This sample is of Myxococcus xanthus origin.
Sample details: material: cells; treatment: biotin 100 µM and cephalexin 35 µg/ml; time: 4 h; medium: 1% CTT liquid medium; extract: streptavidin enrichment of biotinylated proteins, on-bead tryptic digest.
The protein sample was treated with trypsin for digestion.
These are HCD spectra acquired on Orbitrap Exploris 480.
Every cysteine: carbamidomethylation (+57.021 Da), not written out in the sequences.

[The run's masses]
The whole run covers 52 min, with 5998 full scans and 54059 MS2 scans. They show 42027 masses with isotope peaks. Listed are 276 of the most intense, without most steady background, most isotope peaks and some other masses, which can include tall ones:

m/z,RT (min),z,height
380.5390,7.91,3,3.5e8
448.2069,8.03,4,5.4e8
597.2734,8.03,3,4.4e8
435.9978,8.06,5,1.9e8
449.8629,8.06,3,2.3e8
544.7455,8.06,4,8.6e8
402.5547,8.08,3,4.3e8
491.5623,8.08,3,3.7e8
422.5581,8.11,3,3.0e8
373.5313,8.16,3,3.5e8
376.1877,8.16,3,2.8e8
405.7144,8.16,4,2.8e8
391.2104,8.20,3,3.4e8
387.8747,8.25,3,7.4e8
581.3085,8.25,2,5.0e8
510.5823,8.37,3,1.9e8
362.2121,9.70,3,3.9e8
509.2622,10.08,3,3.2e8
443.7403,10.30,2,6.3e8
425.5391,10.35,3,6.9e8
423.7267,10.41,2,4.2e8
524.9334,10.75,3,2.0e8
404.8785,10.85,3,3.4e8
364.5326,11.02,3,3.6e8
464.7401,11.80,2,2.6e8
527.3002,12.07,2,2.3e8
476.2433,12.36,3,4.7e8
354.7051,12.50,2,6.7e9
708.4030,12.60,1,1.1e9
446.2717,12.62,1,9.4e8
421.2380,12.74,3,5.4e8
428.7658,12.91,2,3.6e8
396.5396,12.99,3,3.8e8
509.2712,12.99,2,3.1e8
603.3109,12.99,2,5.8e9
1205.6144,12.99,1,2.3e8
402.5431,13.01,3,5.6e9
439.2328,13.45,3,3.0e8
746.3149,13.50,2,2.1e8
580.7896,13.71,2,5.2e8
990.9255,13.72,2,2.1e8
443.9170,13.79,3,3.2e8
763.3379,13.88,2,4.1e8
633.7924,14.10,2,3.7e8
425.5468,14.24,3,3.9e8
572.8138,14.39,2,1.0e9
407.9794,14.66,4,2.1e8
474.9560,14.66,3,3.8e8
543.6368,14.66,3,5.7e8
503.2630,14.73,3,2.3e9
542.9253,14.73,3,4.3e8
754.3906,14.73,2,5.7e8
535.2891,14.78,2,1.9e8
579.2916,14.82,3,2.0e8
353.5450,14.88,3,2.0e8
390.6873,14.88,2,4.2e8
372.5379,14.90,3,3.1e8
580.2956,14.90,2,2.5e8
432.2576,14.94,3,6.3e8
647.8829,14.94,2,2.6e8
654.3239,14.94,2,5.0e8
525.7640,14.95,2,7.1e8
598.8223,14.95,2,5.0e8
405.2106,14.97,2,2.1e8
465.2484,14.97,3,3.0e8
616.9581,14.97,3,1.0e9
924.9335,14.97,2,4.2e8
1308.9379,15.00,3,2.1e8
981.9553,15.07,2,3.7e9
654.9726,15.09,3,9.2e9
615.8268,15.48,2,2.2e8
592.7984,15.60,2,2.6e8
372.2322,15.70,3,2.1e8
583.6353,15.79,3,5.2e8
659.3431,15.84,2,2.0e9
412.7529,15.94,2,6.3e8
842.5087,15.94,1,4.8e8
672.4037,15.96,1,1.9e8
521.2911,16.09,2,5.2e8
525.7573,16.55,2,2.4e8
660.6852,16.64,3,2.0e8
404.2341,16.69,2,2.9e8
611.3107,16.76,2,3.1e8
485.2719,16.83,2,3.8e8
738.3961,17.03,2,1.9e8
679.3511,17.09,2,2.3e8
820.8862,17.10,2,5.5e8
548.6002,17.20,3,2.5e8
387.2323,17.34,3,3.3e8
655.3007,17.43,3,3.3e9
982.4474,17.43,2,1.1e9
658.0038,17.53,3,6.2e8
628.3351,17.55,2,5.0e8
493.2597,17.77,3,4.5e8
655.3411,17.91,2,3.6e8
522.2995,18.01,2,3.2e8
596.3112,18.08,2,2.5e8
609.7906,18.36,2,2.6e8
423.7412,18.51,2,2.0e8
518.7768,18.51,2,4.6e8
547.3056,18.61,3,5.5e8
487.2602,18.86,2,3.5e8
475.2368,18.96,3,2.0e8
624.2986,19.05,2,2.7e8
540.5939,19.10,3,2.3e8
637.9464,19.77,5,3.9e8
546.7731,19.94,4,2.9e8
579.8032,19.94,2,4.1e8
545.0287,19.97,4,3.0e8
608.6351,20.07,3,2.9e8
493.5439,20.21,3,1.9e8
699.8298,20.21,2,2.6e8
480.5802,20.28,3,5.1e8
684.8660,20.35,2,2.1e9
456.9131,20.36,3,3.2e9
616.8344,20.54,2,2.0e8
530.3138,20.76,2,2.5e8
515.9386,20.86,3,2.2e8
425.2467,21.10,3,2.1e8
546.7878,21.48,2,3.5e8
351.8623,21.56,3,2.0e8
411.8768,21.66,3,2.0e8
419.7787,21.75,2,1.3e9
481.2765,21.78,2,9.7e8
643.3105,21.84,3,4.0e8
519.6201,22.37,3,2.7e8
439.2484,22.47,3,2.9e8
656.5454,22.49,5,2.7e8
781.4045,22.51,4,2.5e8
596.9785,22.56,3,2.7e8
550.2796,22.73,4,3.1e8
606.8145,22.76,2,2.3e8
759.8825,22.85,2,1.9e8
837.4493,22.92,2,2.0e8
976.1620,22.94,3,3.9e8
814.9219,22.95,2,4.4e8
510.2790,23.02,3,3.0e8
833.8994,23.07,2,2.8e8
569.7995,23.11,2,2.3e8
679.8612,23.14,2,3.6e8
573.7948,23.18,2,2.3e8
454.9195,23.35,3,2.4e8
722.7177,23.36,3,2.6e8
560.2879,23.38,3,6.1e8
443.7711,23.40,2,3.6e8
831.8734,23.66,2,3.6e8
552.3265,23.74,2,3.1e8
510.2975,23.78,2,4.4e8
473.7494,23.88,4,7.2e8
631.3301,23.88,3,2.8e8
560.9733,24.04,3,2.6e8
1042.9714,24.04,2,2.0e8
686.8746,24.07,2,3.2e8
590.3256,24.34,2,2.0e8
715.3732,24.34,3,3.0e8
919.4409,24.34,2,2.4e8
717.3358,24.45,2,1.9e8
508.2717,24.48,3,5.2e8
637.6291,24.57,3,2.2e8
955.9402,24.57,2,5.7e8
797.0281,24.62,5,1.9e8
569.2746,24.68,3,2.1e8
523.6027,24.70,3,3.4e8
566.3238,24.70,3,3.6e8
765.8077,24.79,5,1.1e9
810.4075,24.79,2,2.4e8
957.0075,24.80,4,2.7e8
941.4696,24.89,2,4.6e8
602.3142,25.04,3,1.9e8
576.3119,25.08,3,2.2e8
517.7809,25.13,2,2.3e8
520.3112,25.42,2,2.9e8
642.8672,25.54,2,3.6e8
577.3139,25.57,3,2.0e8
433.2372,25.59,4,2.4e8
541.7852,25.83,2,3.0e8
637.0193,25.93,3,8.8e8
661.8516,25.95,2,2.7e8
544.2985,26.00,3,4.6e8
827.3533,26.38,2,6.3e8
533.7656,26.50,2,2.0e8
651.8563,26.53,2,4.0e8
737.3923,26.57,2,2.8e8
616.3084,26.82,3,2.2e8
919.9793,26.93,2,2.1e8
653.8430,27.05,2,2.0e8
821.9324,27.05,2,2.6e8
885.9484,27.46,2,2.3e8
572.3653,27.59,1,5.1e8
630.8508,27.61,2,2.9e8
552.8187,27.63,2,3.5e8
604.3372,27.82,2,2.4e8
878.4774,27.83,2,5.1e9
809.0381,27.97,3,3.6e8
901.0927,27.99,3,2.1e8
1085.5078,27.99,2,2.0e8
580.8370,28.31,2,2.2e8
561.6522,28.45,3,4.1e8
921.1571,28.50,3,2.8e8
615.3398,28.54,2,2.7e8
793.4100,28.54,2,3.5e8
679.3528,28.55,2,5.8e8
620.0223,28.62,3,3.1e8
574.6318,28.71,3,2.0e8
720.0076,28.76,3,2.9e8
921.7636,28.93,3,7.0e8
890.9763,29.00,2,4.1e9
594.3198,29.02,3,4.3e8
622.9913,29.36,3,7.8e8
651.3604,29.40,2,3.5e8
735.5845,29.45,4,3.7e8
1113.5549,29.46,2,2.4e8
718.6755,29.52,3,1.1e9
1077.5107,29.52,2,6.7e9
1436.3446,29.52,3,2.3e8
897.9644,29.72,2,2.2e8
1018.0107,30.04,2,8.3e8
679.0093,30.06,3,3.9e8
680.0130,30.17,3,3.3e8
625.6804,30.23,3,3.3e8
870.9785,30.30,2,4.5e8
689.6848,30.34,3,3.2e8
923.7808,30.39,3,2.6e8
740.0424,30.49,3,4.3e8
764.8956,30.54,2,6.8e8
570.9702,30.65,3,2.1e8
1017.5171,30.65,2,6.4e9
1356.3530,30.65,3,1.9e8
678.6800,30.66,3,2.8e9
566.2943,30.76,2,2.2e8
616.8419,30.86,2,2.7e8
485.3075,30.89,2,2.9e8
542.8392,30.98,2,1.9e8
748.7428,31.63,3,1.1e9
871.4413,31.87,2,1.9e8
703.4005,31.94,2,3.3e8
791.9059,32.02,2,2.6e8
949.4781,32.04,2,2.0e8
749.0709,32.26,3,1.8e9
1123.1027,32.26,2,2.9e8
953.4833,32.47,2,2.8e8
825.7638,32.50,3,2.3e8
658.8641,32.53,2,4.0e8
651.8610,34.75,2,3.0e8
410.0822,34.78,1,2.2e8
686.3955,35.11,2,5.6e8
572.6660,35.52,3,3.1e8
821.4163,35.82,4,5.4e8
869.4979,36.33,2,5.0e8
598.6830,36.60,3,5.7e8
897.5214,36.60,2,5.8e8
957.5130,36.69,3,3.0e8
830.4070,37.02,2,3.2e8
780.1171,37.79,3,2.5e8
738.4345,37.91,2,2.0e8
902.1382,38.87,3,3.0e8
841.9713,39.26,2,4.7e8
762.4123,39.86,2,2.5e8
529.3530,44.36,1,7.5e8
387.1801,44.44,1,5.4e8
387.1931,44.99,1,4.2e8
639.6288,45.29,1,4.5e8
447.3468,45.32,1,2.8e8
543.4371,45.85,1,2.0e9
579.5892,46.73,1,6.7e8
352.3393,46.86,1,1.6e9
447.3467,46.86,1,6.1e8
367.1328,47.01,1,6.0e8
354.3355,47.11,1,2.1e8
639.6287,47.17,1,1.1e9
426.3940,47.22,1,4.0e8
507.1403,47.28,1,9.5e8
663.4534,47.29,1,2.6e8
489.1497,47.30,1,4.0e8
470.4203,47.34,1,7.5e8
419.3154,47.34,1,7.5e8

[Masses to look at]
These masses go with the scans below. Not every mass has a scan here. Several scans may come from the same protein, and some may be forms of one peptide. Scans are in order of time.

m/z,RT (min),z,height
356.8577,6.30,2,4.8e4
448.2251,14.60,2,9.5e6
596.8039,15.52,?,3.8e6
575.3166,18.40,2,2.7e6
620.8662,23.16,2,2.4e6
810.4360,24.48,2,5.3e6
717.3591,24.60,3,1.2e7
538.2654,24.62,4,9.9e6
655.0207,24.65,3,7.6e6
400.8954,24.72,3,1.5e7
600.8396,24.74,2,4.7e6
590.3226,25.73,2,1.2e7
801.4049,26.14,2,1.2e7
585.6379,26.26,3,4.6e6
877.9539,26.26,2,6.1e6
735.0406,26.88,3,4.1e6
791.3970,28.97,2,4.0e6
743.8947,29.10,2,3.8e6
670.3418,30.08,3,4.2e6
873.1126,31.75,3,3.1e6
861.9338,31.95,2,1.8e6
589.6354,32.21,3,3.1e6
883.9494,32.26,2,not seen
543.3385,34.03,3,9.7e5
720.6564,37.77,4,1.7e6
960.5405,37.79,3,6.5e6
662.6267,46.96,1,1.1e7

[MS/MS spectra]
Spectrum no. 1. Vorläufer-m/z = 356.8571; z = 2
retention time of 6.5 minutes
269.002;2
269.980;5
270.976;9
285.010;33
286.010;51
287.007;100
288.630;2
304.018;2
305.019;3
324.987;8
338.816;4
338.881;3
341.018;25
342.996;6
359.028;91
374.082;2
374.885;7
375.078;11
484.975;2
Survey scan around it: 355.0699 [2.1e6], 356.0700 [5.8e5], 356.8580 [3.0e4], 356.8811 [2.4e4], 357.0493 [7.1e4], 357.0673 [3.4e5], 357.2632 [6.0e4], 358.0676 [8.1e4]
What each peak is: none
Proposed sequence: none found

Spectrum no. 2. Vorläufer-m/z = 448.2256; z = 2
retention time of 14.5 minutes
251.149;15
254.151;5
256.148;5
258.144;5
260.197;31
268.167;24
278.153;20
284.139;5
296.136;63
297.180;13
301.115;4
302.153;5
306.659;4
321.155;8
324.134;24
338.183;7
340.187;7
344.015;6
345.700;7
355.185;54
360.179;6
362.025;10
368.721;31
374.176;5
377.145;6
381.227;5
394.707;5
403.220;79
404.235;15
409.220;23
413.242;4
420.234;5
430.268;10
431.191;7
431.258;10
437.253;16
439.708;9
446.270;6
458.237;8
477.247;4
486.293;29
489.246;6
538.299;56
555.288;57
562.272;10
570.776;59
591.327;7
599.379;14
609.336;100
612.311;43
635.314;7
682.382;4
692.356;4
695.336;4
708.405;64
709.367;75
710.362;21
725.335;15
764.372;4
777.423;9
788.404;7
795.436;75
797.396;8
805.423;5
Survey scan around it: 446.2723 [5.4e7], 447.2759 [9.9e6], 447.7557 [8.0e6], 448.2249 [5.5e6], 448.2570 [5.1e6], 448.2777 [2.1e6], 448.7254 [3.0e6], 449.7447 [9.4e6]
What each peak is: y4 (458.237) | y5 +P (555.288) | y6 +G (612.311) | y6²⁺ (306.659) | y7 +P (709.367) | y7²⁺ (355.185) | b2 +WP (284.139) | precursor-NH3²⁺ (439.708)
Proposed sequence: WPGPGPER, firm
Source protein: Putative phosphoesterase (Q8VQC7)
Probably co-isolated: VSVATVYR [z=2] - y2 (338.183) | y3 (437.253) | y4 (538.299) | y5 (609.336) | y6 (708.405) | y7 (795.436)

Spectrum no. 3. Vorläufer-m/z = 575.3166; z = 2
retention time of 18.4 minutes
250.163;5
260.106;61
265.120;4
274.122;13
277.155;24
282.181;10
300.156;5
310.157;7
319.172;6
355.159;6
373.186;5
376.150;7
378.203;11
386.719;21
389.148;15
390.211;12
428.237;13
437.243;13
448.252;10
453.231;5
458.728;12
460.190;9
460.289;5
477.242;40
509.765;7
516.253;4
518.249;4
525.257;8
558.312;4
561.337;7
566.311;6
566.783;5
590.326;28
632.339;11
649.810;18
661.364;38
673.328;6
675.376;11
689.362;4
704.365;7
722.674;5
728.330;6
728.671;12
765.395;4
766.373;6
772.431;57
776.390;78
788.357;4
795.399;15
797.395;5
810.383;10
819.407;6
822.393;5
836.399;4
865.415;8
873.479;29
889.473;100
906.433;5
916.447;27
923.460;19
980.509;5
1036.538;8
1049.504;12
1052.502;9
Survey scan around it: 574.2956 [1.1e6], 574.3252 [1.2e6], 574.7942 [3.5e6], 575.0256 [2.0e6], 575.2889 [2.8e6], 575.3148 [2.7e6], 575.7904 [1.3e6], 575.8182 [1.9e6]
What each peak is: y4 (448.252) | y5 +L (561.337) | y6 +N (675.376) | y7 +P (772.431) | y7²⁺ (386.719) | y8 +T (873.479) | y8²⁺ (437.243) | y9 +Y (1036.538) | b2 +LY (277.155) | b3 +T (378.203) | y8-H2O²⁺ (428.237) | y9-H2O²⁺ (509.765) | precursor-H2O²⁺ (566.311)
Proposed sequence: LYTPNLTATR, firm
Source protein: Iron-containing redox enzyme family protein (BHS09_17395, A0AAE6G095)

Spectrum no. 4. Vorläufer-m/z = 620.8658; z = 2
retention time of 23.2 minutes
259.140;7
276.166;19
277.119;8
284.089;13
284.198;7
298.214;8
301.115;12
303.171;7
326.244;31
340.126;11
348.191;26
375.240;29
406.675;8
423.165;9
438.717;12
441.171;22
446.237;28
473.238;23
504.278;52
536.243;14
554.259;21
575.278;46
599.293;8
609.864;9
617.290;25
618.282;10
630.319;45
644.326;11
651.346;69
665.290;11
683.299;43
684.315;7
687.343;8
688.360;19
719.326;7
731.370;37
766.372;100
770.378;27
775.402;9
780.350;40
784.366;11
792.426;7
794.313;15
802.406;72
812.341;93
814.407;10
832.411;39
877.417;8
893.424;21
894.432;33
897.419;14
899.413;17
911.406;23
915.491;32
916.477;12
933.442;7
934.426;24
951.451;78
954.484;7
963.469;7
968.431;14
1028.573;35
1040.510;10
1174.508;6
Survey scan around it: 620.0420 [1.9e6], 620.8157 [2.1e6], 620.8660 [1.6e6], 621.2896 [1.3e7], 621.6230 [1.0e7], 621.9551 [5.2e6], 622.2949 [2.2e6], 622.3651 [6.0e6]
What each peak is: y6 (630.319) | y7 +T (731.370) | y8 +A (802.406) | y9 +L (915.491) | y10 +L (1028.573) | b3 +LVL (326.244)
Proposed sequence: LVLLATPAEASR, good
Source protein: Aspartate-semialdehyde dehydrogenase (HNV28_27320, A0A7Y4IMI7)
Probably co-isolated: SDHTLEEVGQDFEVTR [z=3] - y2 (276.166) | b3 (340.126) | b4 (441.171) | y4 (504.278) | b5 (554.259) | y5 (651.346) | b6 (683.299) | y6 (766.372) | b7 (812.341) | y7 (894.432) | b8 (911.406) | y8 (951.451) | b9 (968.431)

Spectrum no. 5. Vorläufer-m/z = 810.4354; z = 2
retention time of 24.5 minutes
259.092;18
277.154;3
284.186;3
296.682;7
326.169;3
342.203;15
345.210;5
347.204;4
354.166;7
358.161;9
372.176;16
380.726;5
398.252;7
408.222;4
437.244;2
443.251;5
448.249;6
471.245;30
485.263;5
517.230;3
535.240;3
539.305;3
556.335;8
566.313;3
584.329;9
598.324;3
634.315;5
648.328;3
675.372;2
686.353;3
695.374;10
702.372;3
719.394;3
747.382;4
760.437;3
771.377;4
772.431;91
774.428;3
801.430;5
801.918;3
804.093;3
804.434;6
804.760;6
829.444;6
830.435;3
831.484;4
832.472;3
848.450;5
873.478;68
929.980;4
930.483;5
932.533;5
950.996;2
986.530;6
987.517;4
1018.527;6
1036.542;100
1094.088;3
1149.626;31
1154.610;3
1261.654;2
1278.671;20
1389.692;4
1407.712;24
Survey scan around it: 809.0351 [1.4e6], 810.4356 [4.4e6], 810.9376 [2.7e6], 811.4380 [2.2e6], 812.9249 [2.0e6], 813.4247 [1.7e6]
Relative to scan 3, the neutral mass is about 470.24 Da heavier. The peaks in common include that scan's y4, y6, y7, y8, y8²⁺ and y9.
What each peak is: y3 +ATR (347.204) | y4 +T (448.249) | y6 +NL (675.372) | y7 +P (772.431) | y8 +T (873.478) | y8²⁺ (437.244) | y9 +Y (1036.542) | y10 +L (1149.626) | y11 +E (1278.671) | y12 +E (1407.712) | b3 +LVE (342.203) | b4 +E (471.245) | b5 +L (584.329) | y9-H2O (1018.527) | y11-NH3 (1261.654) | y12-H2O (1389.692) | b5-H2O (566.313) | b7-H2O (830.435) | b10-H2O (1154.610) | a4 (443.251) | a5 (556.335) | precursor-H2O²⁺ (801.430) | precursor-NH3²⁺ (801.918) | internal EE (259.092) | internal LY (277.154) | internal EEL-H2O (354.166) | internal VEE (358.161) | internal EEL (372.176) | internal EELY (535.240) | internal PNLTAT (598.324)
Proposed sequence: LVEELYTPNLTATR, firm
Source protein: Iron-containing redox enzyme family protein (BHS09_17395, A0AAE6G095)

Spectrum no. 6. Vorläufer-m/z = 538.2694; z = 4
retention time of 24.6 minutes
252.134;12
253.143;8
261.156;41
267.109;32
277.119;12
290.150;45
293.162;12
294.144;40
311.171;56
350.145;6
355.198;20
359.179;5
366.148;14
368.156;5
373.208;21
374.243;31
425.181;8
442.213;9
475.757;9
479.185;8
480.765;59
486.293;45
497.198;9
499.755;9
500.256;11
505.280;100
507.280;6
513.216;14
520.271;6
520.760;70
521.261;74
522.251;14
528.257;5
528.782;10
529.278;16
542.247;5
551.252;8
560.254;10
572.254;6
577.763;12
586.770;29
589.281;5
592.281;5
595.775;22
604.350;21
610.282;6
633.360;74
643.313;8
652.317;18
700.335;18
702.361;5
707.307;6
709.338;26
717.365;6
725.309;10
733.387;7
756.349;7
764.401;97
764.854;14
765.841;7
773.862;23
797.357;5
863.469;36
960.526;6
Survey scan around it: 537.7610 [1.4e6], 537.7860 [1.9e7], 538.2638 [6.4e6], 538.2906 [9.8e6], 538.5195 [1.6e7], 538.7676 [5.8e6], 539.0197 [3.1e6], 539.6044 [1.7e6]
What each peak is: y2 +NK (261.156) | y3 +L (374.243) | y4 +M (505.280) | y4²⁺ (253.143) | y5 +V (604.350) | y6 +E (733.387) | y8 +LN (960.526) | y8²⁺ (480.765) | b2 +EH (267.109) | b3 +T (368.156) | b4 +E (497.198) | b5 +I (610.282) | b6 +D (725.309) | b10²⁺ (560.254) | b11²⁺ +A (595.775) | b12²⁺ +L (652.317) | b13²⁺ +N (709.338) | b14²⁺ +E (773.862) | y9-H2O²⁺ (507.280) | b3-H2O (350.145) | b4-H2O (479.185) | b6-H2O (707.307) | b10-H2O²⁺ (551.252) | b11-H2O²⁺ (586.770) | b12-H2O²⁺ (643.313) | b13-H2O²⁺ (700.335) | b14-H2O²⁺ (764.854)
Proposed sequence: EHTEIDVGHTALNEVMLNK, firm
Source protein: Iron-containing redox enzyme family protein (BHS09_17395, A0AAE6G095)
Probably co-isolated: NPVMFLEPK [z=2] - b3 (311.171) | y3 (373.208) | b4 (442.213) | y4 (486.293) | b5 (589.281) | y5 (633.360) | b6 (702.361) | y6 (764.401) | y7 (863.469)

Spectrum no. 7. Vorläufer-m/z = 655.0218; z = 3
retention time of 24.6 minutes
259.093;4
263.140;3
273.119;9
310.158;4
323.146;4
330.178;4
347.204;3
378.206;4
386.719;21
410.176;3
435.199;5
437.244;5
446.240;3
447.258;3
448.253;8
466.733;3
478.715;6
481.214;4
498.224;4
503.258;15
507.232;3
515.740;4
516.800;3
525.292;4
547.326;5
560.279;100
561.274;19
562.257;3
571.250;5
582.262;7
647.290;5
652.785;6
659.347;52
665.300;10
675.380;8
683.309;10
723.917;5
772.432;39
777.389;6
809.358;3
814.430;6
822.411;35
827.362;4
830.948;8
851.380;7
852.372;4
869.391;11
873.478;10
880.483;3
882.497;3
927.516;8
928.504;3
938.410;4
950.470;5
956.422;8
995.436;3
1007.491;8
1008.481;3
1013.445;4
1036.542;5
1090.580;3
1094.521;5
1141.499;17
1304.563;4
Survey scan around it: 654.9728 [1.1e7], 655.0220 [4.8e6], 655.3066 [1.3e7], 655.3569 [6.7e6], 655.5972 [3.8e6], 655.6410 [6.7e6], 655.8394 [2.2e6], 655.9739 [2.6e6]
Relative to scan 5, this peptide measures about 343.19 Da heavier. Shared peaks include scan 5's y3, y4, y6, y7, y8, y8²⁺ and y9. Moved by the same mass: that scan's b4 to 814.430 (b7 here), b5 to 927.516 (b8 here).
What each peak is: y3 +ATR (347.204) | y4 +T (448.253) | y6 +NL (675.380) | y7 +P (772.432) | y7²⁺ (386.719) | y8 +T (873.478) | y8²⁺ (437.244) | y9 +Y (1036.542) | b7 (814.430) | b8 +L (927.516) | b9 +Y (1090.580) | y3-NH3 (330.178) | y7-NH3²⁺ (378.206)
Proposed sequence: SKQLVEELYTPNLTATR, good
Source protein: Iron-containing redox enzyme family protein (BHS09_17395, A0AAE6G095)

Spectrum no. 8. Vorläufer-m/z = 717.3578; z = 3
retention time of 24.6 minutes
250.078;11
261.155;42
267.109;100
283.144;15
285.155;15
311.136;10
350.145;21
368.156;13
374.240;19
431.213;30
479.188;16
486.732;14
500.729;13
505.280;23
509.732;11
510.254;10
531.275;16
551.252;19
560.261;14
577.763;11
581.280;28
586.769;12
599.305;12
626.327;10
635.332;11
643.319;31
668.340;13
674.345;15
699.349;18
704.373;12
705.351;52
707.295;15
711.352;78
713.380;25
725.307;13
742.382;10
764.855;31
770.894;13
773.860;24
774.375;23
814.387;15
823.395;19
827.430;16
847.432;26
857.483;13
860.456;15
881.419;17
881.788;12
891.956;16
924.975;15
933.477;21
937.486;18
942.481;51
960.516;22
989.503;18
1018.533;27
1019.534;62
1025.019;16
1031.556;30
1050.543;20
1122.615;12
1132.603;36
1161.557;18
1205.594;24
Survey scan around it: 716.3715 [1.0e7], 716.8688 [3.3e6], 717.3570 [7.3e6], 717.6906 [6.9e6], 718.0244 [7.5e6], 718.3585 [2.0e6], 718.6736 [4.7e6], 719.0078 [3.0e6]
Same neutral mass as scan 6, in a different charge state and at about the same time. The peaks in common include that scan's b3, b6, b10²⁺, b14²⁺, y2, y3, y4 and y8.
What each peak is: y2 +NK (261.155) | y3 +L (374.240) | y4 +M (505.280) | y7 +NEV (847.432) | y8 +L (960.516) | y9 +A (1031.556) | y10 +T (1132.603) | y11²⁺ +H (635.332) | y13²⁺ +VG (713.380) | y14²⁺ +D (770.894) | y15²⁺ +I (827.430) | y16²⁺ +E (891.956) | y17²⁺ +T (942.481) | y18³⁺ +H (674.345) | b2 +EH (267.109) | b3 +T (368.156) | b6 +EID (725.307) | b9²⁺ +VGH (509.732) | b10²⁺ +T (560.261) | b14²⁺ (773.860) | b15²⁺ +V (823.395) | y11-H2O²⁺ (626.327) | y13-H2O²⁺ (704.373) | y17-H2O²⁺ (933.477) | b3-H2O (350.145) | b4-H2O (479.188) | b6-H2O (707.295) | b9-H2O²⁺ (500.729) | b10-H2O²⁺ (551.252) | b11-H2O²⁺ (586.769) | b14-H2O²⁺ (764.855) | b15-H2O²⁺ (814.387) | precursor-H2O³⁺ (711.352)
Proposed sequence: EHTEIDVGHTALNEVMLNK, firm
Source protein: Iron-containing redox enzyme family protein (BHS09_17395, A0AAE6G095)

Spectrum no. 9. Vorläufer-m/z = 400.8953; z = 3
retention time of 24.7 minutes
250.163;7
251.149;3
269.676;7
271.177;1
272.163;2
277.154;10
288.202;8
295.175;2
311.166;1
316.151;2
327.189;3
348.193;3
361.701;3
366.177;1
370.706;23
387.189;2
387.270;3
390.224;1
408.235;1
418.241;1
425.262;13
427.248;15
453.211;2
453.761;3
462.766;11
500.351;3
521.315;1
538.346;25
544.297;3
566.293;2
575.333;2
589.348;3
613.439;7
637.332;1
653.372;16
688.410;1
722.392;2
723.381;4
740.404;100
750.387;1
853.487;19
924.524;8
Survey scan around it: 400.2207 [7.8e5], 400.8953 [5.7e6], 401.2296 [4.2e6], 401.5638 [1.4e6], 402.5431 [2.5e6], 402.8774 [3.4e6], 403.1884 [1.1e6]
What each peak is: y2 +LR (288.202) | y3 +H (425.262) | y4 +L (538.346) | y4²⁺ (269.676) | y5 +D (653.372) | y5²⁺ (327.189) | y6 +S (740.404) | y6²⁺ (370.706) | y7 +I (853.487) | y7²⁺ (427.248) | y8 +A (924.524) | y8²⁺ (462.766) | y9²⁺ +Y (544.297) | b2 +LY (277.154) | b3 +A (348.193) | y2-NH3 (271.177) | y3-NH3 (408.235) | y4-NH3 (521.315) | y6-H2O (722.392) | y6-NH3 (723.381) | y6-H2O²⁺ (361.701) | y7-H2O²⁺ (418.241) | y8-H2O²⁺ (453.761) | internal LH (251.149) | internal ISD (316.151) | internal DLH (366.177) | internal AISD (387.189) | internal SDLH (453.211)
Proposed sequence: LYAISDLHLR, firm
Source protein: Putative phosphoesterase (Q8VQC7)

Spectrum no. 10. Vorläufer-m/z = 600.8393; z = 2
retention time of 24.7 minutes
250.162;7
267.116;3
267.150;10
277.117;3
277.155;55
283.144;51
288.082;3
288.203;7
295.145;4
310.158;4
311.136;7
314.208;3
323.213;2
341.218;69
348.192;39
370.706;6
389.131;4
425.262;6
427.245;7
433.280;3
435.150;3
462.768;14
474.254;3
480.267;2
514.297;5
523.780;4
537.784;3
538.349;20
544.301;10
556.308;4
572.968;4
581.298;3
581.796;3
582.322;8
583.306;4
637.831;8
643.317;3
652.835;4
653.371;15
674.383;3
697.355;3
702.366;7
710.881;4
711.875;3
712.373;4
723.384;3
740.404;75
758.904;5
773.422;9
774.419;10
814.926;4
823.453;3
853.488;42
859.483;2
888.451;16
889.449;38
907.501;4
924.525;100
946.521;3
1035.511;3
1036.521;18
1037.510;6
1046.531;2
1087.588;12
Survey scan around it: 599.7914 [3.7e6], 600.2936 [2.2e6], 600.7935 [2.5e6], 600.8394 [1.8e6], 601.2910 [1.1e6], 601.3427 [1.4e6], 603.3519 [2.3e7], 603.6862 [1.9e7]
Same neutral mass as scan 9, in a different charge state and at about the same time. Shared peaks include that scan's y5, y6, y6²⁺, y7, y7²⁺, y8, y8²⁺ and y9²⁺.
What each peak is: y2 +LR (288.203) | y3 +H (425.262) | y4 +L (538.349) | y5 +D (653.371) | y6 +S (740.404) | y6²⁺ (370.706) | y7 +I (853.488) | y7²⁺ (427.245) | y8 +A (924.525) | y8²⁺ (462.768) | y9 +Y (1087.588) | y9²⁺ (544.301) | b2 +LY (277.155) | b3 +A (348.192) | y6-NH3 (723.384) | y8-NH3 (907.501)
Proposed sequence: LYAISDLHLR, firm
Source protein: Putative phosphoesterase (Q8VQC7)
Probably co-isolated: YFDGDFLPPK [z=2] - b2 (311.136) | y3 (341.218) | y7 (773.422) | y8 (888.451) | y9 (1035.511)

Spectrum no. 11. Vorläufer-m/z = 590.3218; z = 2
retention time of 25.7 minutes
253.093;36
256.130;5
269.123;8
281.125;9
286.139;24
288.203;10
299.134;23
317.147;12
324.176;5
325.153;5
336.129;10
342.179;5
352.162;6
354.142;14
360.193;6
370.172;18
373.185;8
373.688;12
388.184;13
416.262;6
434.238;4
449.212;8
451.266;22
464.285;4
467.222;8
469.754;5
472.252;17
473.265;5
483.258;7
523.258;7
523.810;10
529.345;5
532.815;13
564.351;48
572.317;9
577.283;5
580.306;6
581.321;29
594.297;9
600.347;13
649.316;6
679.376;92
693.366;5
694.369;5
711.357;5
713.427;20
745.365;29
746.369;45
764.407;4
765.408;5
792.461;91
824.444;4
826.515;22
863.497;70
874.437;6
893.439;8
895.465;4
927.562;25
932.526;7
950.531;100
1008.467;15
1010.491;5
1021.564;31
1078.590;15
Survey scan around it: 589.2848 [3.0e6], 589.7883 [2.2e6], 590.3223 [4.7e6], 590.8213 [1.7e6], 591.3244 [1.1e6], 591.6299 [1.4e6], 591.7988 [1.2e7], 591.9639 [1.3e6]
What each peak is: y2 +LR (288.203) | y3 +Y (451.266) | y4 +I (564.351) | y5 +D (679.376) | y6 +L (792.461) | y7 +A (863.497) | y8 +S (950.531) | y9 +A (1021.564) | y10 +G (1078.590) | b4 (317.147) | b5 +A (388.184) | y3-NH3 (434.238) | y8-H2O (932.526) | b4-H2O (299.134) | b5-H2O (370.172) | b6-H2O (483.258) | b9-H2O (874.437) | precursor-H2O²⁺ (581.321)
Proposed sequence: TGASALDIYLR, firm
Source protein: Iron-containing redox enzyme family protein (BHS09_17395, A0AAE6G095)

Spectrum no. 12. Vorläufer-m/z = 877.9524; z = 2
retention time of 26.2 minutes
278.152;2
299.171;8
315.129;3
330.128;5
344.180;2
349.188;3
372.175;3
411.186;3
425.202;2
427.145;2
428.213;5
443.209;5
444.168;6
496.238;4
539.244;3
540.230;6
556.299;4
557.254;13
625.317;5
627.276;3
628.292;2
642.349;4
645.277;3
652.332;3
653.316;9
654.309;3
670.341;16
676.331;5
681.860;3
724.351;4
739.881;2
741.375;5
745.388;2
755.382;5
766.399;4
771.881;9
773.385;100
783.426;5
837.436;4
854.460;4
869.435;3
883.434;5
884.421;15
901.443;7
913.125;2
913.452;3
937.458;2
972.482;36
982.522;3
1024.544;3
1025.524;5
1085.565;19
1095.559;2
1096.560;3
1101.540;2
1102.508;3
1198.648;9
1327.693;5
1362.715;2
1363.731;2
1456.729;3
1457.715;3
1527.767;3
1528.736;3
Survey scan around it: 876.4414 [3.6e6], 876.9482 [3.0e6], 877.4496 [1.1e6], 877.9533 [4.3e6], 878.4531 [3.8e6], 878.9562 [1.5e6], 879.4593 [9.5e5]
What each peak is: y2 +MK (278.152) | y3 +A (349.188) | y6 +PTE (676.331) | y7 +P (773.385) | y8 +Q (901.443) | y9 +A (972.482) | y10 +I (1085.565) | y11 +L (1198.648) | y12 +E (1327.693) | y13 +E (1456.729) | y14 +A (1527.767) | b3 +LNA (299.171) | b4 +E (428.213) | b5 +E (557.254) | b6 +L (670.341) | b7 +I (783.426) | b8 +A (854.460) | b9 +Q (982.522) | y7-H2O (755.382) | y8-H2O (883.434) | y8-NH3 (884.421) | b4-NH3 (411.186) | b5-H2O (539.244) | b5-NH3 (540.230) | b6-H2O (652.332) | b6-NH3 (653.316) | b7-NH3 (766.399) | b8-NH3 (837.436) | a6 (642.349) | precursor-NH3²⁺ (869.435) | internal NAE (315.129) | internal AEE (330.128) | internal EEL (372.175) | internal PPTE (425.202) | internal PPTEA (496.238) | internal PPTEAM (627.276)
Proposed sequence: LNAEELIAQPPTEAMK, firm
Source protein: Iron-containing redox enzyme family protein (BHS09_17395, A0AAE6G095)

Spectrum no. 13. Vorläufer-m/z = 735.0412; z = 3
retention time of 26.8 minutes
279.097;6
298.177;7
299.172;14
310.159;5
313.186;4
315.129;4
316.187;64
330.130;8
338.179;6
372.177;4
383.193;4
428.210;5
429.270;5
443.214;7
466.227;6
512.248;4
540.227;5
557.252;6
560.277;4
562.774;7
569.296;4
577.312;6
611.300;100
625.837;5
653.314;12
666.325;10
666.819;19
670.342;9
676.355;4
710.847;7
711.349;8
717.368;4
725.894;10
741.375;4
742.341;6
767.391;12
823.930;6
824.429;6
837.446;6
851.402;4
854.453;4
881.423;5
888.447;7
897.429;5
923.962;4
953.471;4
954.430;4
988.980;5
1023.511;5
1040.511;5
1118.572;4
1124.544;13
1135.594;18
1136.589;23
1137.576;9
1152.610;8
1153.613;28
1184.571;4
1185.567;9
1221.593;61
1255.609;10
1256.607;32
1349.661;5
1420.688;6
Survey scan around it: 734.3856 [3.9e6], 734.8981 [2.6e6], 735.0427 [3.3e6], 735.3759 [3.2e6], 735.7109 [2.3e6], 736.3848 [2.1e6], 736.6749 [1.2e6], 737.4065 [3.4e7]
Relative to scan 12, the neutral mass is about 448.21 Da heavier. Recurring here: that scan's b3, b4, b5, b6 and b8. Moved by the same mass: scan 12's y6 to 1124.544 (y9 here), y7 to 1221.593 (y10 here), y8 to 1349.661 (y11 here), y9 to 1420.688 (y12 here).
What each peak is: y2 +YR (338.179) | y9 (1124.544) | y9²⁺ (562.774) | y10 +P (1221.593) | y10²⁺ (611.300) | y11 +Q (1349.661) | y12 +A (1420.688) | y12²⁺ (710.847) | y13²⁺ +I (767.391) | y14²⁺ +L (823.930) | y15²⁺ +E (888.447) | b3 +LNA (299.172) | b4 +E (428.210) | b5 +E (557.252) | b6 +L (670.342) | b8 +IA (854.453) | y4-H2O (577.312) | y11-H2O²⁺ (666.325) | y11-NH3²⁺ (666.819) | b5-NH3 (540.227) | b6-NH3 (653.314) | b8-NH3 (837.446) | internal IAQ (313.186) | internal NAE (315.129) | internal AEE (330.130) | internal EEL (372.177) | internal AEEL (443.214) | y12²⁺ iso1 (711.349) | y14²⁺ iso1 (824.429)
Proposed sequence: LNAEELIAQPPTEAMKEYR, firm
Source protein: Iron-containing redox enzyme family protein (BHS09_17395, A0AAE6G095)

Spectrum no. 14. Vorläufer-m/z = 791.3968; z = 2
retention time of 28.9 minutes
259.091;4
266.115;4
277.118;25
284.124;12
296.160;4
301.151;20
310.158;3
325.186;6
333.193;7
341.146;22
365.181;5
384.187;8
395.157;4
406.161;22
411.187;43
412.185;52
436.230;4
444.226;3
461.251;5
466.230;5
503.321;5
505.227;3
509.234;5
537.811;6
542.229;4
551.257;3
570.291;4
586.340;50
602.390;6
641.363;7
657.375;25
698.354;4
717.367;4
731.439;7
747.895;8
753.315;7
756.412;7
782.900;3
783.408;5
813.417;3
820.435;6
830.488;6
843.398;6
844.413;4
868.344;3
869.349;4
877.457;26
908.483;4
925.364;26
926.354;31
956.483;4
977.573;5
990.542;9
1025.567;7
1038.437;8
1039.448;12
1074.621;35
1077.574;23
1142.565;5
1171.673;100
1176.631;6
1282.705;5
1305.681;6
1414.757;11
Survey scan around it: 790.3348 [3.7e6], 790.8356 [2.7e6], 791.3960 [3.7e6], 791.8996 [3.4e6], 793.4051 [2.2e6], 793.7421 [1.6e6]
What each peak is: y2 +WK (333.193) | y3 +Q (461.251) | y5 +PV (657.375) | y6 +Y (820.435) | y7 +G (877.457) | y8 +L (990.542) | y9 +S (1077.574) | y10 +V (1176.631) | y11 +E (1305.681) | b2 +FE (277.118) | b3 +E (406.161) | b4 +V (505.227) | y3-NH3 (444.226) | internal PVQ (325.186)
Proposed sequence: FEEVSLGYPVQWK, good
Source protein: Putative phosphoesterase (Q8VQC7)

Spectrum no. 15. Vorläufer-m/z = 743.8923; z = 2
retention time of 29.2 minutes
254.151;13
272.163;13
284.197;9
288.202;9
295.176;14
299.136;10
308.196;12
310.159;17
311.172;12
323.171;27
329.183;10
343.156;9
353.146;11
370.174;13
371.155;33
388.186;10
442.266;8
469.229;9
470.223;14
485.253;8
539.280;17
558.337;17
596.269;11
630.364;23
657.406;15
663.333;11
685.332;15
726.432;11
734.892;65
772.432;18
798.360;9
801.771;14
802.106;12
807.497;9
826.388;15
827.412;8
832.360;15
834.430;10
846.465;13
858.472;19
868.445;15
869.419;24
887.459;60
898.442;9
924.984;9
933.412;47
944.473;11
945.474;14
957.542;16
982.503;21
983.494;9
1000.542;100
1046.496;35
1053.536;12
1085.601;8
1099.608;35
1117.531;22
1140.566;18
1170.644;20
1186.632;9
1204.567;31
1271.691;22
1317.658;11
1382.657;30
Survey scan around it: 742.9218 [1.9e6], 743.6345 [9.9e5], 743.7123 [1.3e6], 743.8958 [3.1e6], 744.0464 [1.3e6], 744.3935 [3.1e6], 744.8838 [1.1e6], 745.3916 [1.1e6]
What each peak is: y2 +LR (288.202) | y5 +AQA (558.337) | y6 +V (657.406) | y7 +D (772.432) | y8 +D (887.459) | y9 +L (1000.542) | y10 +V (1099.608) | y11 +A (1170.644) | y12 +T (1271.691) | b4 (388.186) | b3-H2O (299.136) | b4-H2O (370.174) | b4-NH3 (371.155) | b5-NH3 (470.223) | precursor-H2O²⁺ (734.892) | internal TAV-H2O (254.151) | internal TAV (272.163) | internal AVL (284.197)
Proposed sequence: QSTAVLDDVAQALR, good
Source protein: OmpA-like domain-containing protein (BHS09_26025, A0AAE6G8H8)

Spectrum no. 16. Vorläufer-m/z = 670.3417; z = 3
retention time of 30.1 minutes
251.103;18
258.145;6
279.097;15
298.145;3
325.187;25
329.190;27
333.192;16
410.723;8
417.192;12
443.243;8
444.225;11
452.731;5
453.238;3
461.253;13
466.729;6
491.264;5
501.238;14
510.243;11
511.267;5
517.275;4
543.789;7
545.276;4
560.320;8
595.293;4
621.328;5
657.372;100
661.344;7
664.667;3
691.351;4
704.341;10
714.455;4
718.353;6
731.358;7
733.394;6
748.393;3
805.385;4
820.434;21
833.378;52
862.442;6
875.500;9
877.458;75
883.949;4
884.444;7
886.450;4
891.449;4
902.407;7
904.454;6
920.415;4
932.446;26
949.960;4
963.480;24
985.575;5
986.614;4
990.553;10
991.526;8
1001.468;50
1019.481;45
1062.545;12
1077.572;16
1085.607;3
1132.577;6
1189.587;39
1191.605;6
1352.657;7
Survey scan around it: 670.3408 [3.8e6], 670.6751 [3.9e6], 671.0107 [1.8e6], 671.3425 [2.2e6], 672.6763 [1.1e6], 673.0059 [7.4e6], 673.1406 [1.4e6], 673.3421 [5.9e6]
Compared with scan 14, the neutral mass is about 427.22 Da heavier. Shared peaks include that scan's y2, y3, y5, y6, y7, y8 and y9. Moved by the same mass: scan 14's b2 to 704.341 (b6 here), b3 to 833.378 (b7 here), b4 to 932.446 (b8 here).
What each peak is: y2 +WK (333.192) | y3 +Q (461.253) | y4 +V (560.320) | y5 +P (657.372) | y5²⁺ (329.190) | y6 +Y (820.434) | y6²⁺ (410.723) | y7 +G (877.458) | y8 +L (990.553) | y9 +S (1077.572) | b6 (704.341) | b7 +E (833.378) | b7²⁺ (417.192) | b8 +V (932.446) | b8²⁺ (466.729) | b9 +S (1019.481) | b9²⁺ (510.243) | b10 +L (1132.577) | b11 +G (1189.587) | b11²⁺ (595.293) | b12 +Y (1352.657) | y3-H2O (443.243) | y3-NH3 (444.225) | b9-H2O (1001.468) | b9-H2O²⁺ (501.238) | a7 (805.385) | a8 (904.454) | precursor-NH3³⁺ (664.667) | internal SLG (258.145) | internal PVQ (325.187) | internal PVQW (511.267)
Proposed sequence: DGVRFEEVSLGYPVQWK, firm
Source protein: Putative phosphoesterase (Q8VQC7)

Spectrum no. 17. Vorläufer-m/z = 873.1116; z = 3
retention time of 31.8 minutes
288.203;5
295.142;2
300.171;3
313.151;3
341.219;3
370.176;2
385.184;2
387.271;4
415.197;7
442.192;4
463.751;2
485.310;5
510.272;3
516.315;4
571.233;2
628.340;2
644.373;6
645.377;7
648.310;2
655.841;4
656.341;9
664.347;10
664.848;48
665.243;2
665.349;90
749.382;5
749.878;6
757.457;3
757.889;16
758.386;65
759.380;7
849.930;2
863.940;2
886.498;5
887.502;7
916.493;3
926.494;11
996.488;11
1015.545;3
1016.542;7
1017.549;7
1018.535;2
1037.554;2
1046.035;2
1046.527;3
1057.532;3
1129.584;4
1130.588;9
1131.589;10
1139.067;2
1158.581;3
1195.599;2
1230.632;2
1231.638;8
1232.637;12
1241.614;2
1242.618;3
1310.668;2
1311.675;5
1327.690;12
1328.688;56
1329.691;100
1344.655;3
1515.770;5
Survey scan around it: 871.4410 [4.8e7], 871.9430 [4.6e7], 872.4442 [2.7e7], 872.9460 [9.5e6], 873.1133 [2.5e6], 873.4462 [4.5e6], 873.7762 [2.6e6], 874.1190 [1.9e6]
What each peak is: y4 (485.310) | y8 (926.494) | y8²⁺ (463.751) | y9 +M (1057.532) | y10 +T (1158.581) | y11 +W (1344.655) | y17²⁺ (996.488) | y18²⁺ +V (1046.035) | y19²⁺ +W (1139.067) | y20²⁺ +I (1195.599) | b3 +QVI (341.219) | b4-NH3 (510.272) | b11-H2O²⁺ (628.340) | y18²⁺ iso1 (1046.527)
Proposed sequence: QVIWVPGNHELWTMPSEQPQLK, good
Source protein: Putative phosphoesterase (Q8VQC7)

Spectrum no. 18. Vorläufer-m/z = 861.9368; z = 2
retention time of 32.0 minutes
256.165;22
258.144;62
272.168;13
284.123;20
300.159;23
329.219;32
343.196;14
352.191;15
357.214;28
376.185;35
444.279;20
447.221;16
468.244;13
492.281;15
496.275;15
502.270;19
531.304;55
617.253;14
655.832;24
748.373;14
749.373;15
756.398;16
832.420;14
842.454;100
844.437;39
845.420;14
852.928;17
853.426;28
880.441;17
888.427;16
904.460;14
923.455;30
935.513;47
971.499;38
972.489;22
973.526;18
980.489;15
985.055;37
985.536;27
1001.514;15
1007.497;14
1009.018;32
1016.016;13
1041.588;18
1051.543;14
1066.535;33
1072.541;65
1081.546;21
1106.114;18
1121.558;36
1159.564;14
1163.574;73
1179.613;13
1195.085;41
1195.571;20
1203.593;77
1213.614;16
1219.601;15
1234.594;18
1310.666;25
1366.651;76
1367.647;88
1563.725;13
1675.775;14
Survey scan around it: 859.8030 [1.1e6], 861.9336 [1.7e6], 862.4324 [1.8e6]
What each peak is: y4 (531.304) | y7 +PVD (842.454) | y8 +E (971.499) | y9 +T (1072.541) | y10 +M (1203.593) | y11 +Y (1366.651) | b3 +SLG (258.144) | b4 +V (357.214) | b5-H2O (502.270) | a4 (329.219) | precursor-H2O²⁺ (852.928) | precursor-NH3²⁺ (853.426) | y11 iso1 (1367.647)
Proposed sequence: SLGVYMTEPVDGWIR, good
Source protein: Iron-containing redox enzyme family protein (BHS09_17395, A0AAE6G095)

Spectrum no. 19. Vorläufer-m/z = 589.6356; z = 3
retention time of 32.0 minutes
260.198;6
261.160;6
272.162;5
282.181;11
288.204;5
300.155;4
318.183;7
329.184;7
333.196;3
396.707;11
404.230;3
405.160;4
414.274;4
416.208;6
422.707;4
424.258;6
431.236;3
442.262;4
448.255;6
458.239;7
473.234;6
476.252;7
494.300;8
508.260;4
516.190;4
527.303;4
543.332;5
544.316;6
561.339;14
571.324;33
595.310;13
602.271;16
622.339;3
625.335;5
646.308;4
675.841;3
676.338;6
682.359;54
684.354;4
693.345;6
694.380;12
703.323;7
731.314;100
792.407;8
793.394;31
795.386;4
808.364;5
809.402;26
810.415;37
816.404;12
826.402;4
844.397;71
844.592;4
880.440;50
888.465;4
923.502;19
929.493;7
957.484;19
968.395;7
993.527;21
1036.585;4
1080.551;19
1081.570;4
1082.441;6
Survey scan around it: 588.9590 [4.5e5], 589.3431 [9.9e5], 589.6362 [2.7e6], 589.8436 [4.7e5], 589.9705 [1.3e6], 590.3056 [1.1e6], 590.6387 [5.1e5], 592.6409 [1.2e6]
What each peak is: y2 +LK (260.198) | y4 +SF (494.300) | y5 +M (625.335) | y6 +G (682.359) | y7 +Q (810.415) | y8 +L (923.502) | y9 +I (1036.585) | y12²⁺ +GEE (676.338) | b3 +RVC (416.208) | b4 +G (473.234) | b5 +E (602.271) | b6 +E (731.314) | b7 +I (844.397) | b7²⁺ (422.707) | b8 +L (957.484) | y7-H2O (792.407) | y7-NH3 (793.394) | y7-H2O²⁺ (396.707) | a6 (703.323) | a7 (816.404) | a8 (929.493) | internal FL (261.160)
Proposed sequence: RVCGEEILQGMSFLK, firm
Source protein: Iron-containing redox enzyme family protein (BHS09_17395, A0AAE6G095)

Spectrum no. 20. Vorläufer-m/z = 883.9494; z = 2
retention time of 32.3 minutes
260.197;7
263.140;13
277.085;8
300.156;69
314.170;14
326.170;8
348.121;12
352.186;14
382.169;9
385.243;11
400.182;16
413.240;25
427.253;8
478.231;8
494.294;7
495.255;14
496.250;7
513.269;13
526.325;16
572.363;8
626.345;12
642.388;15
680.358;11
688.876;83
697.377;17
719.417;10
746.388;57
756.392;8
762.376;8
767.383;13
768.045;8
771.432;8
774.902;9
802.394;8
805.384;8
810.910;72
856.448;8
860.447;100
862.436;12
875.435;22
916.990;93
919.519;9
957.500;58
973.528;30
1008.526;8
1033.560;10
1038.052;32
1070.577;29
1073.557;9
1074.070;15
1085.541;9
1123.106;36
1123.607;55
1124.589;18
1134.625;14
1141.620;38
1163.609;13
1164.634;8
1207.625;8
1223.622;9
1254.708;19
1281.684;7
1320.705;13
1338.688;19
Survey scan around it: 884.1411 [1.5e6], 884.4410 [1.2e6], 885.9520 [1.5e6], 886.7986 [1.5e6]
Same neutral mass as scan 19, in a different charge state and at about the same time. The peaks in common include that scan's b8, y2 and y4.
What each peak is: y2 +LK (260.197) | y4 +SF (494.294) | b8 (957.500) | b9 +Q (1085.541) | b14²⁺ (810.910) | b14-NH3²⁺ (802.394) | precursor-NH3²⁺ (875.435)
Proposed sequence: RVCGEEILQGMSFLK, good
Source protein: Iron-containing redox enzyme family protein (BHS09_17395, A0AAE6G095)

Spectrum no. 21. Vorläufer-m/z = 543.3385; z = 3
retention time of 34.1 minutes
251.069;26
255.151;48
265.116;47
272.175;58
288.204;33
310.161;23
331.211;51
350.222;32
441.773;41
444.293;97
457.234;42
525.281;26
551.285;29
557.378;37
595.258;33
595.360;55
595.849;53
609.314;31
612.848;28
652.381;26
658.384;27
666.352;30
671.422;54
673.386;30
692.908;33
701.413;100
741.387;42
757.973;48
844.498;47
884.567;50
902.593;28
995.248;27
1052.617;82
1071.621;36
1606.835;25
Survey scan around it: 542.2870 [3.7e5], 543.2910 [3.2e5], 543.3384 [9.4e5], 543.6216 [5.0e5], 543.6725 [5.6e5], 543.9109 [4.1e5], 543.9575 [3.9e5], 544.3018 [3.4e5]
What each peak is: y3 +GVR (331.211) | y4 +L (444.293) | y5 +L (557.378) | y6 +N (671.422) | y10 (1052.617) | y13²⁺ +VLH (701.413) | y14²⁺ +L (757.973) | b8 (844.498) | b10 +LN (1071.621) | y13-NH3²⁺ (692.908) | internal VLH (350.222)
Proposed sequence: LLVLHGPNLNLLGVR, firm
Source protein: 3-dehydroquinate dehydratase (HNV28_11115, A0A7Y4MQX3)

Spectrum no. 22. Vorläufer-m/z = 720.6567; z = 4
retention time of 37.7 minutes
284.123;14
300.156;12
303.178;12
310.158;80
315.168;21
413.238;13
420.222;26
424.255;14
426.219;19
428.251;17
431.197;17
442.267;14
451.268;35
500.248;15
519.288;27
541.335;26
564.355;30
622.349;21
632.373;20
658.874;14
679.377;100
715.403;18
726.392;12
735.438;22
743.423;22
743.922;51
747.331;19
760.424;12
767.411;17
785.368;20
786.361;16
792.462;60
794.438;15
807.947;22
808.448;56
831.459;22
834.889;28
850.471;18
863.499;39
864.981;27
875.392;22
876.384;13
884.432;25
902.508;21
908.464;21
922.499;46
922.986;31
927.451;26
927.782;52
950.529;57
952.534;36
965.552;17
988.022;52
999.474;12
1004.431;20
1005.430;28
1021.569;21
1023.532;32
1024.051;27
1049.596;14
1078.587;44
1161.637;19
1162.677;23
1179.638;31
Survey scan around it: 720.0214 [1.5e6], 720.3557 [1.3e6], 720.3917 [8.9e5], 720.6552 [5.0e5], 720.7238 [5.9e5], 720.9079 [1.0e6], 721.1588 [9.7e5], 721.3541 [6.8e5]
Against scan 11, the neutral mass is about 1699.97 Da heavier. Recurring here: that scan's y3, y4, y5, y6, y7, y8, y9 and y10.
What each peak is: y3 +YLR (451.268) | y4 +I (564.355) | y5 +D (679.377) | y6 +L (792.462) | y7 +A (863.499) | y8 +S (950.529) | y9 +A (1021.569) | y10 +G (1078.587) | y11 +T (1179.638) | y12²⁺ +K[Biotin] (767.411) | b4 (442.267) | b5 +V (541.335) | b9 (952.534) | b10 +P (1049.596) | b11 +I (1162.677) | b17²⁺ (965.552) | b24³⁺ (902.508) | y11-H2O (1161.637) | y14-H2O²⁺ (850.471) | b4-H2O (424.255) | internal ALD (300.156) | internal SQV (315.168) | internal ALDI (413.238) | internal LSQV (428.251)
Proposed sequence: LLSQVPDKAPIIAK[Biotin]TGASALDIYLR, good
Source protein: Iron-containing redox enzyme family protein (BHS09_17395, A0AAE6G095)

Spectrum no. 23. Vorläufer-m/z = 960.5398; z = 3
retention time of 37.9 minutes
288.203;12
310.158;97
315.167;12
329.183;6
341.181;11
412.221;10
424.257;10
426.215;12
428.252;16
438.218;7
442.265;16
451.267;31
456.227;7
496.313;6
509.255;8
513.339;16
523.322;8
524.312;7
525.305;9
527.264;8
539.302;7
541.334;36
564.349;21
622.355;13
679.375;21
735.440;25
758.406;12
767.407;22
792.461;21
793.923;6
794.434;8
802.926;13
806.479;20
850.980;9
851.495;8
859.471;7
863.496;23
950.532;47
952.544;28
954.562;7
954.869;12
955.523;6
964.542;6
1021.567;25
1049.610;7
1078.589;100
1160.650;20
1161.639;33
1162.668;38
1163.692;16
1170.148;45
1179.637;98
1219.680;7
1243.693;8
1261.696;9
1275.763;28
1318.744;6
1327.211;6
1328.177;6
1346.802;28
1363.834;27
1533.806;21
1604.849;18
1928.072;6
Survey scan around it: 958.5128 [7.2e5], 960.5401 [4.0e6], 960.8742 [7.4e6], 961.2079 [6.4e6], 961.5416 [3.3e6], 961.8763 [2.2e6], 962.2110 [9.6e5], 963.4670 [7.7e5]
The same neutral mass as scan 22, in a different charge state and at about the same time. The peaks in common include that scan's y5, y6, y7, y8, y9, y10, y11 and y12²⁺.
What each peak is: y2 +LR (288.203) | y3 +Y (451.267) | y4 +I (564.349) | y5 +D (679.375) | y6 +L (792.461) | y7 +A (863.496) | y8 +S (950.532) | y9 +A (1021.567) | y10 +G (1078.589) | y11 +T (1179.637) | y12 +K[Biotin] (1533.806) | y12²⁺ (767.407) | y13 +A (1604.849) | y13²⁺ (802.926) | y14²⁺ +I (859.471) | y16 +PI (1928.072) | y16²⁺ (964.542) | y20²⁺ (1170.148) | y21²⁺ +V (1219.680) | y23²⁺ +SQ (1327.211) | b4 (442.265) | b5 +V (541.334) | b9 (952.544) | b10 +P (1049.610) | b10²⁺ (525.305) | b11 +I (1162.668) | b12 +I (1275.763) | b13 +A (1346.802) | b14²⁺ +K[Biotin] (850.980) | y11-H2O (1161.639) | y12-H2O²⁺ (758.406) | y13-H2O²⁺ (793.923) | y16-H2O²⁺ (955.523) | b4-H2O (424.257) | b5-H2O (523.322) | b5-NH3 (524.312) | a5 (513.339) | precursor-NH3³⁺ (954.869) | internal SQV (315.167) | internal LSQ (329.183) | internal PDK (341.181) | internal SQVP (412.221) | internal AK[Biotin] (426.215) | internal LSQV (428.252) | internal K[Biotin]T-H2O (438.218) | internal K[Biotin]T (456.227) | internal AK[Biotin]T-H2O (509.255) | internal AK[Biotin]T (527.264) | internal IAK[Biotin] (539.302) | internal PDKAPI (622.355)
Proposed sequence: LLSQVPDKAPIIAK[Biotin]TGASALDIYLR, good
Source protein: Iron-containing redox enzyme family protein (BHS09_17395, A0AAE6G095)

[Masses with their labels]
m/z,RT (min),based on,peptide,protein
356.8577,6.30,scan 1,unlabelled,-
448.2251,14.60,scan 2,WPGPGPER,Putative phosphoesterase (Q8VQC7)
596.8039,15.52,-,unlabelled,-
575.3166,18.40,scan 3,LYTPNLTATR,Iron-containing redox enzyme family protein (A0AAE6G095)
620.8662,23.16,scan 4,LVLLATPAEASR,Aspartate-semialdehyde dehydrogenase (A0A7Y4IMI7)
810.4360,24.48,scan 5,LVEELYTPNLTATR,Iron-containing redox enzyme family protein (A0AAE6G095)
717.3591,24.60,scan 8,EHTEIDVGHTALNEVMLNK,Iron-containing redox enzyme family protein (A0AAE6G095)
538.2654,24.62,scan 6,EHTEIDVGHTALNEVMLNK,Iron-containing redox enzyme family protein (A0AAE6G095)
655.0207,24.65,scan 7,SKQLVEELYTPNLTATR,Iron-containing redox enzyme family protein (A0AAE6G095)
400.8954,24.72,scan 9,LYAISDLHLR,Putative phosphoesterase (Q8VQC7)
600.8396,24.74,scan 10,LYAISDLHLR,Putative phosphoesterase (Q8VQC7)
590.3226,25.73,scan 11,TGASALDIYLR,Iron-containing redox enzyme family protein (A0AAE6G095)
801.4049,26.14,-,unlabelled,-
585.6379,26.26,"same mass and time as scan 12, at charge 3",LNAEELIAQPPTEAMK,Iron-containing redox enzyme family protein (A0AAE6G095)
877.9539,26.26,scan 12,LNAEELIAQPPTEAMK,Iron-containing redox enzyme family protein (A0AAE6G095)
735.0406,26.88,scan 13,LNAEELIAQPPTEAMKEYR,Iron-containing redox enzyme family protein (A0AAE6G095)
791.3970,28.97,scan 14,FEEVSLGYPVQWK,Putative phosphoesterase (Q8VQC7)
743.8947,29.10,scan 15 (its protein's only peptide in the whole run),QSTAVLDDVAQALR,OmpA-like domain-containing protein (A0AAE6G8H8) (rests on one peptide)
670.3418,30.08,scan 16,DGVRFEEVSLGYPVQWK,Putative phosphoesterase (Q8VQC7)
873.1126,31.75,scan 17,QVIWVPGNHELWTMPSEQPQLK,Putative phosphoesterase (Q8VQC7)
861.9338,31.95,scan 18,SLGVYMTEPVDGWIR,Iron-containing redox enzyme family protein (A0AAE6G095)
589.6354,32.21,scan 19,RVCGEEILQGMSFLK,Iron-containing redox enzyme family protein (A0AAE6G095)
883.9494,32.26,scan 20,RVCGEEILQGMSFLK,Iron-containing redox enzyme family protein (A0AAE6G095)
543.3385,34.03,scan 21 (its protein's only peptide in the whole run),LLVLHGPNLNLLGVR,3-dehydroquinate dehydratase (A0A7Y4MQX3) (rests on one peptide)
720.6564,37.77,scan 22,LLSQVPDKAPIIAK[Biotin]TGASALDIYLR,Iron-containing redox enzyme family protein (A0AAE6G095)
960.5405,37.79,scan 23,LLSQVPDKAPIIAK[Biotin]TGASALDIYLR,Iron-containing redox enzyme family protein (A0AAE6G095)
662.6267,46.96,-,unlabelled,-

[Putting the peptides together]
- Scans 2, 9, 10, 14, 16 and 17: 5 peptides of Putative phosphoesterase (Q8VQC7). These scans cover residues 3-12, 57-78, 105-112 and 240-256 of its 276 residues.
- Scans 3, 5, 6, 7, 8, 11, 12, 13, 18, 19, 20, 22 and 23: 10 peptides of Iron-containing redox enzyme family protein (BHS09_17395, A0AAE6G095). These scans cover residues 4-20, 51-65, 116-134 and 173-231 of its 250 residues.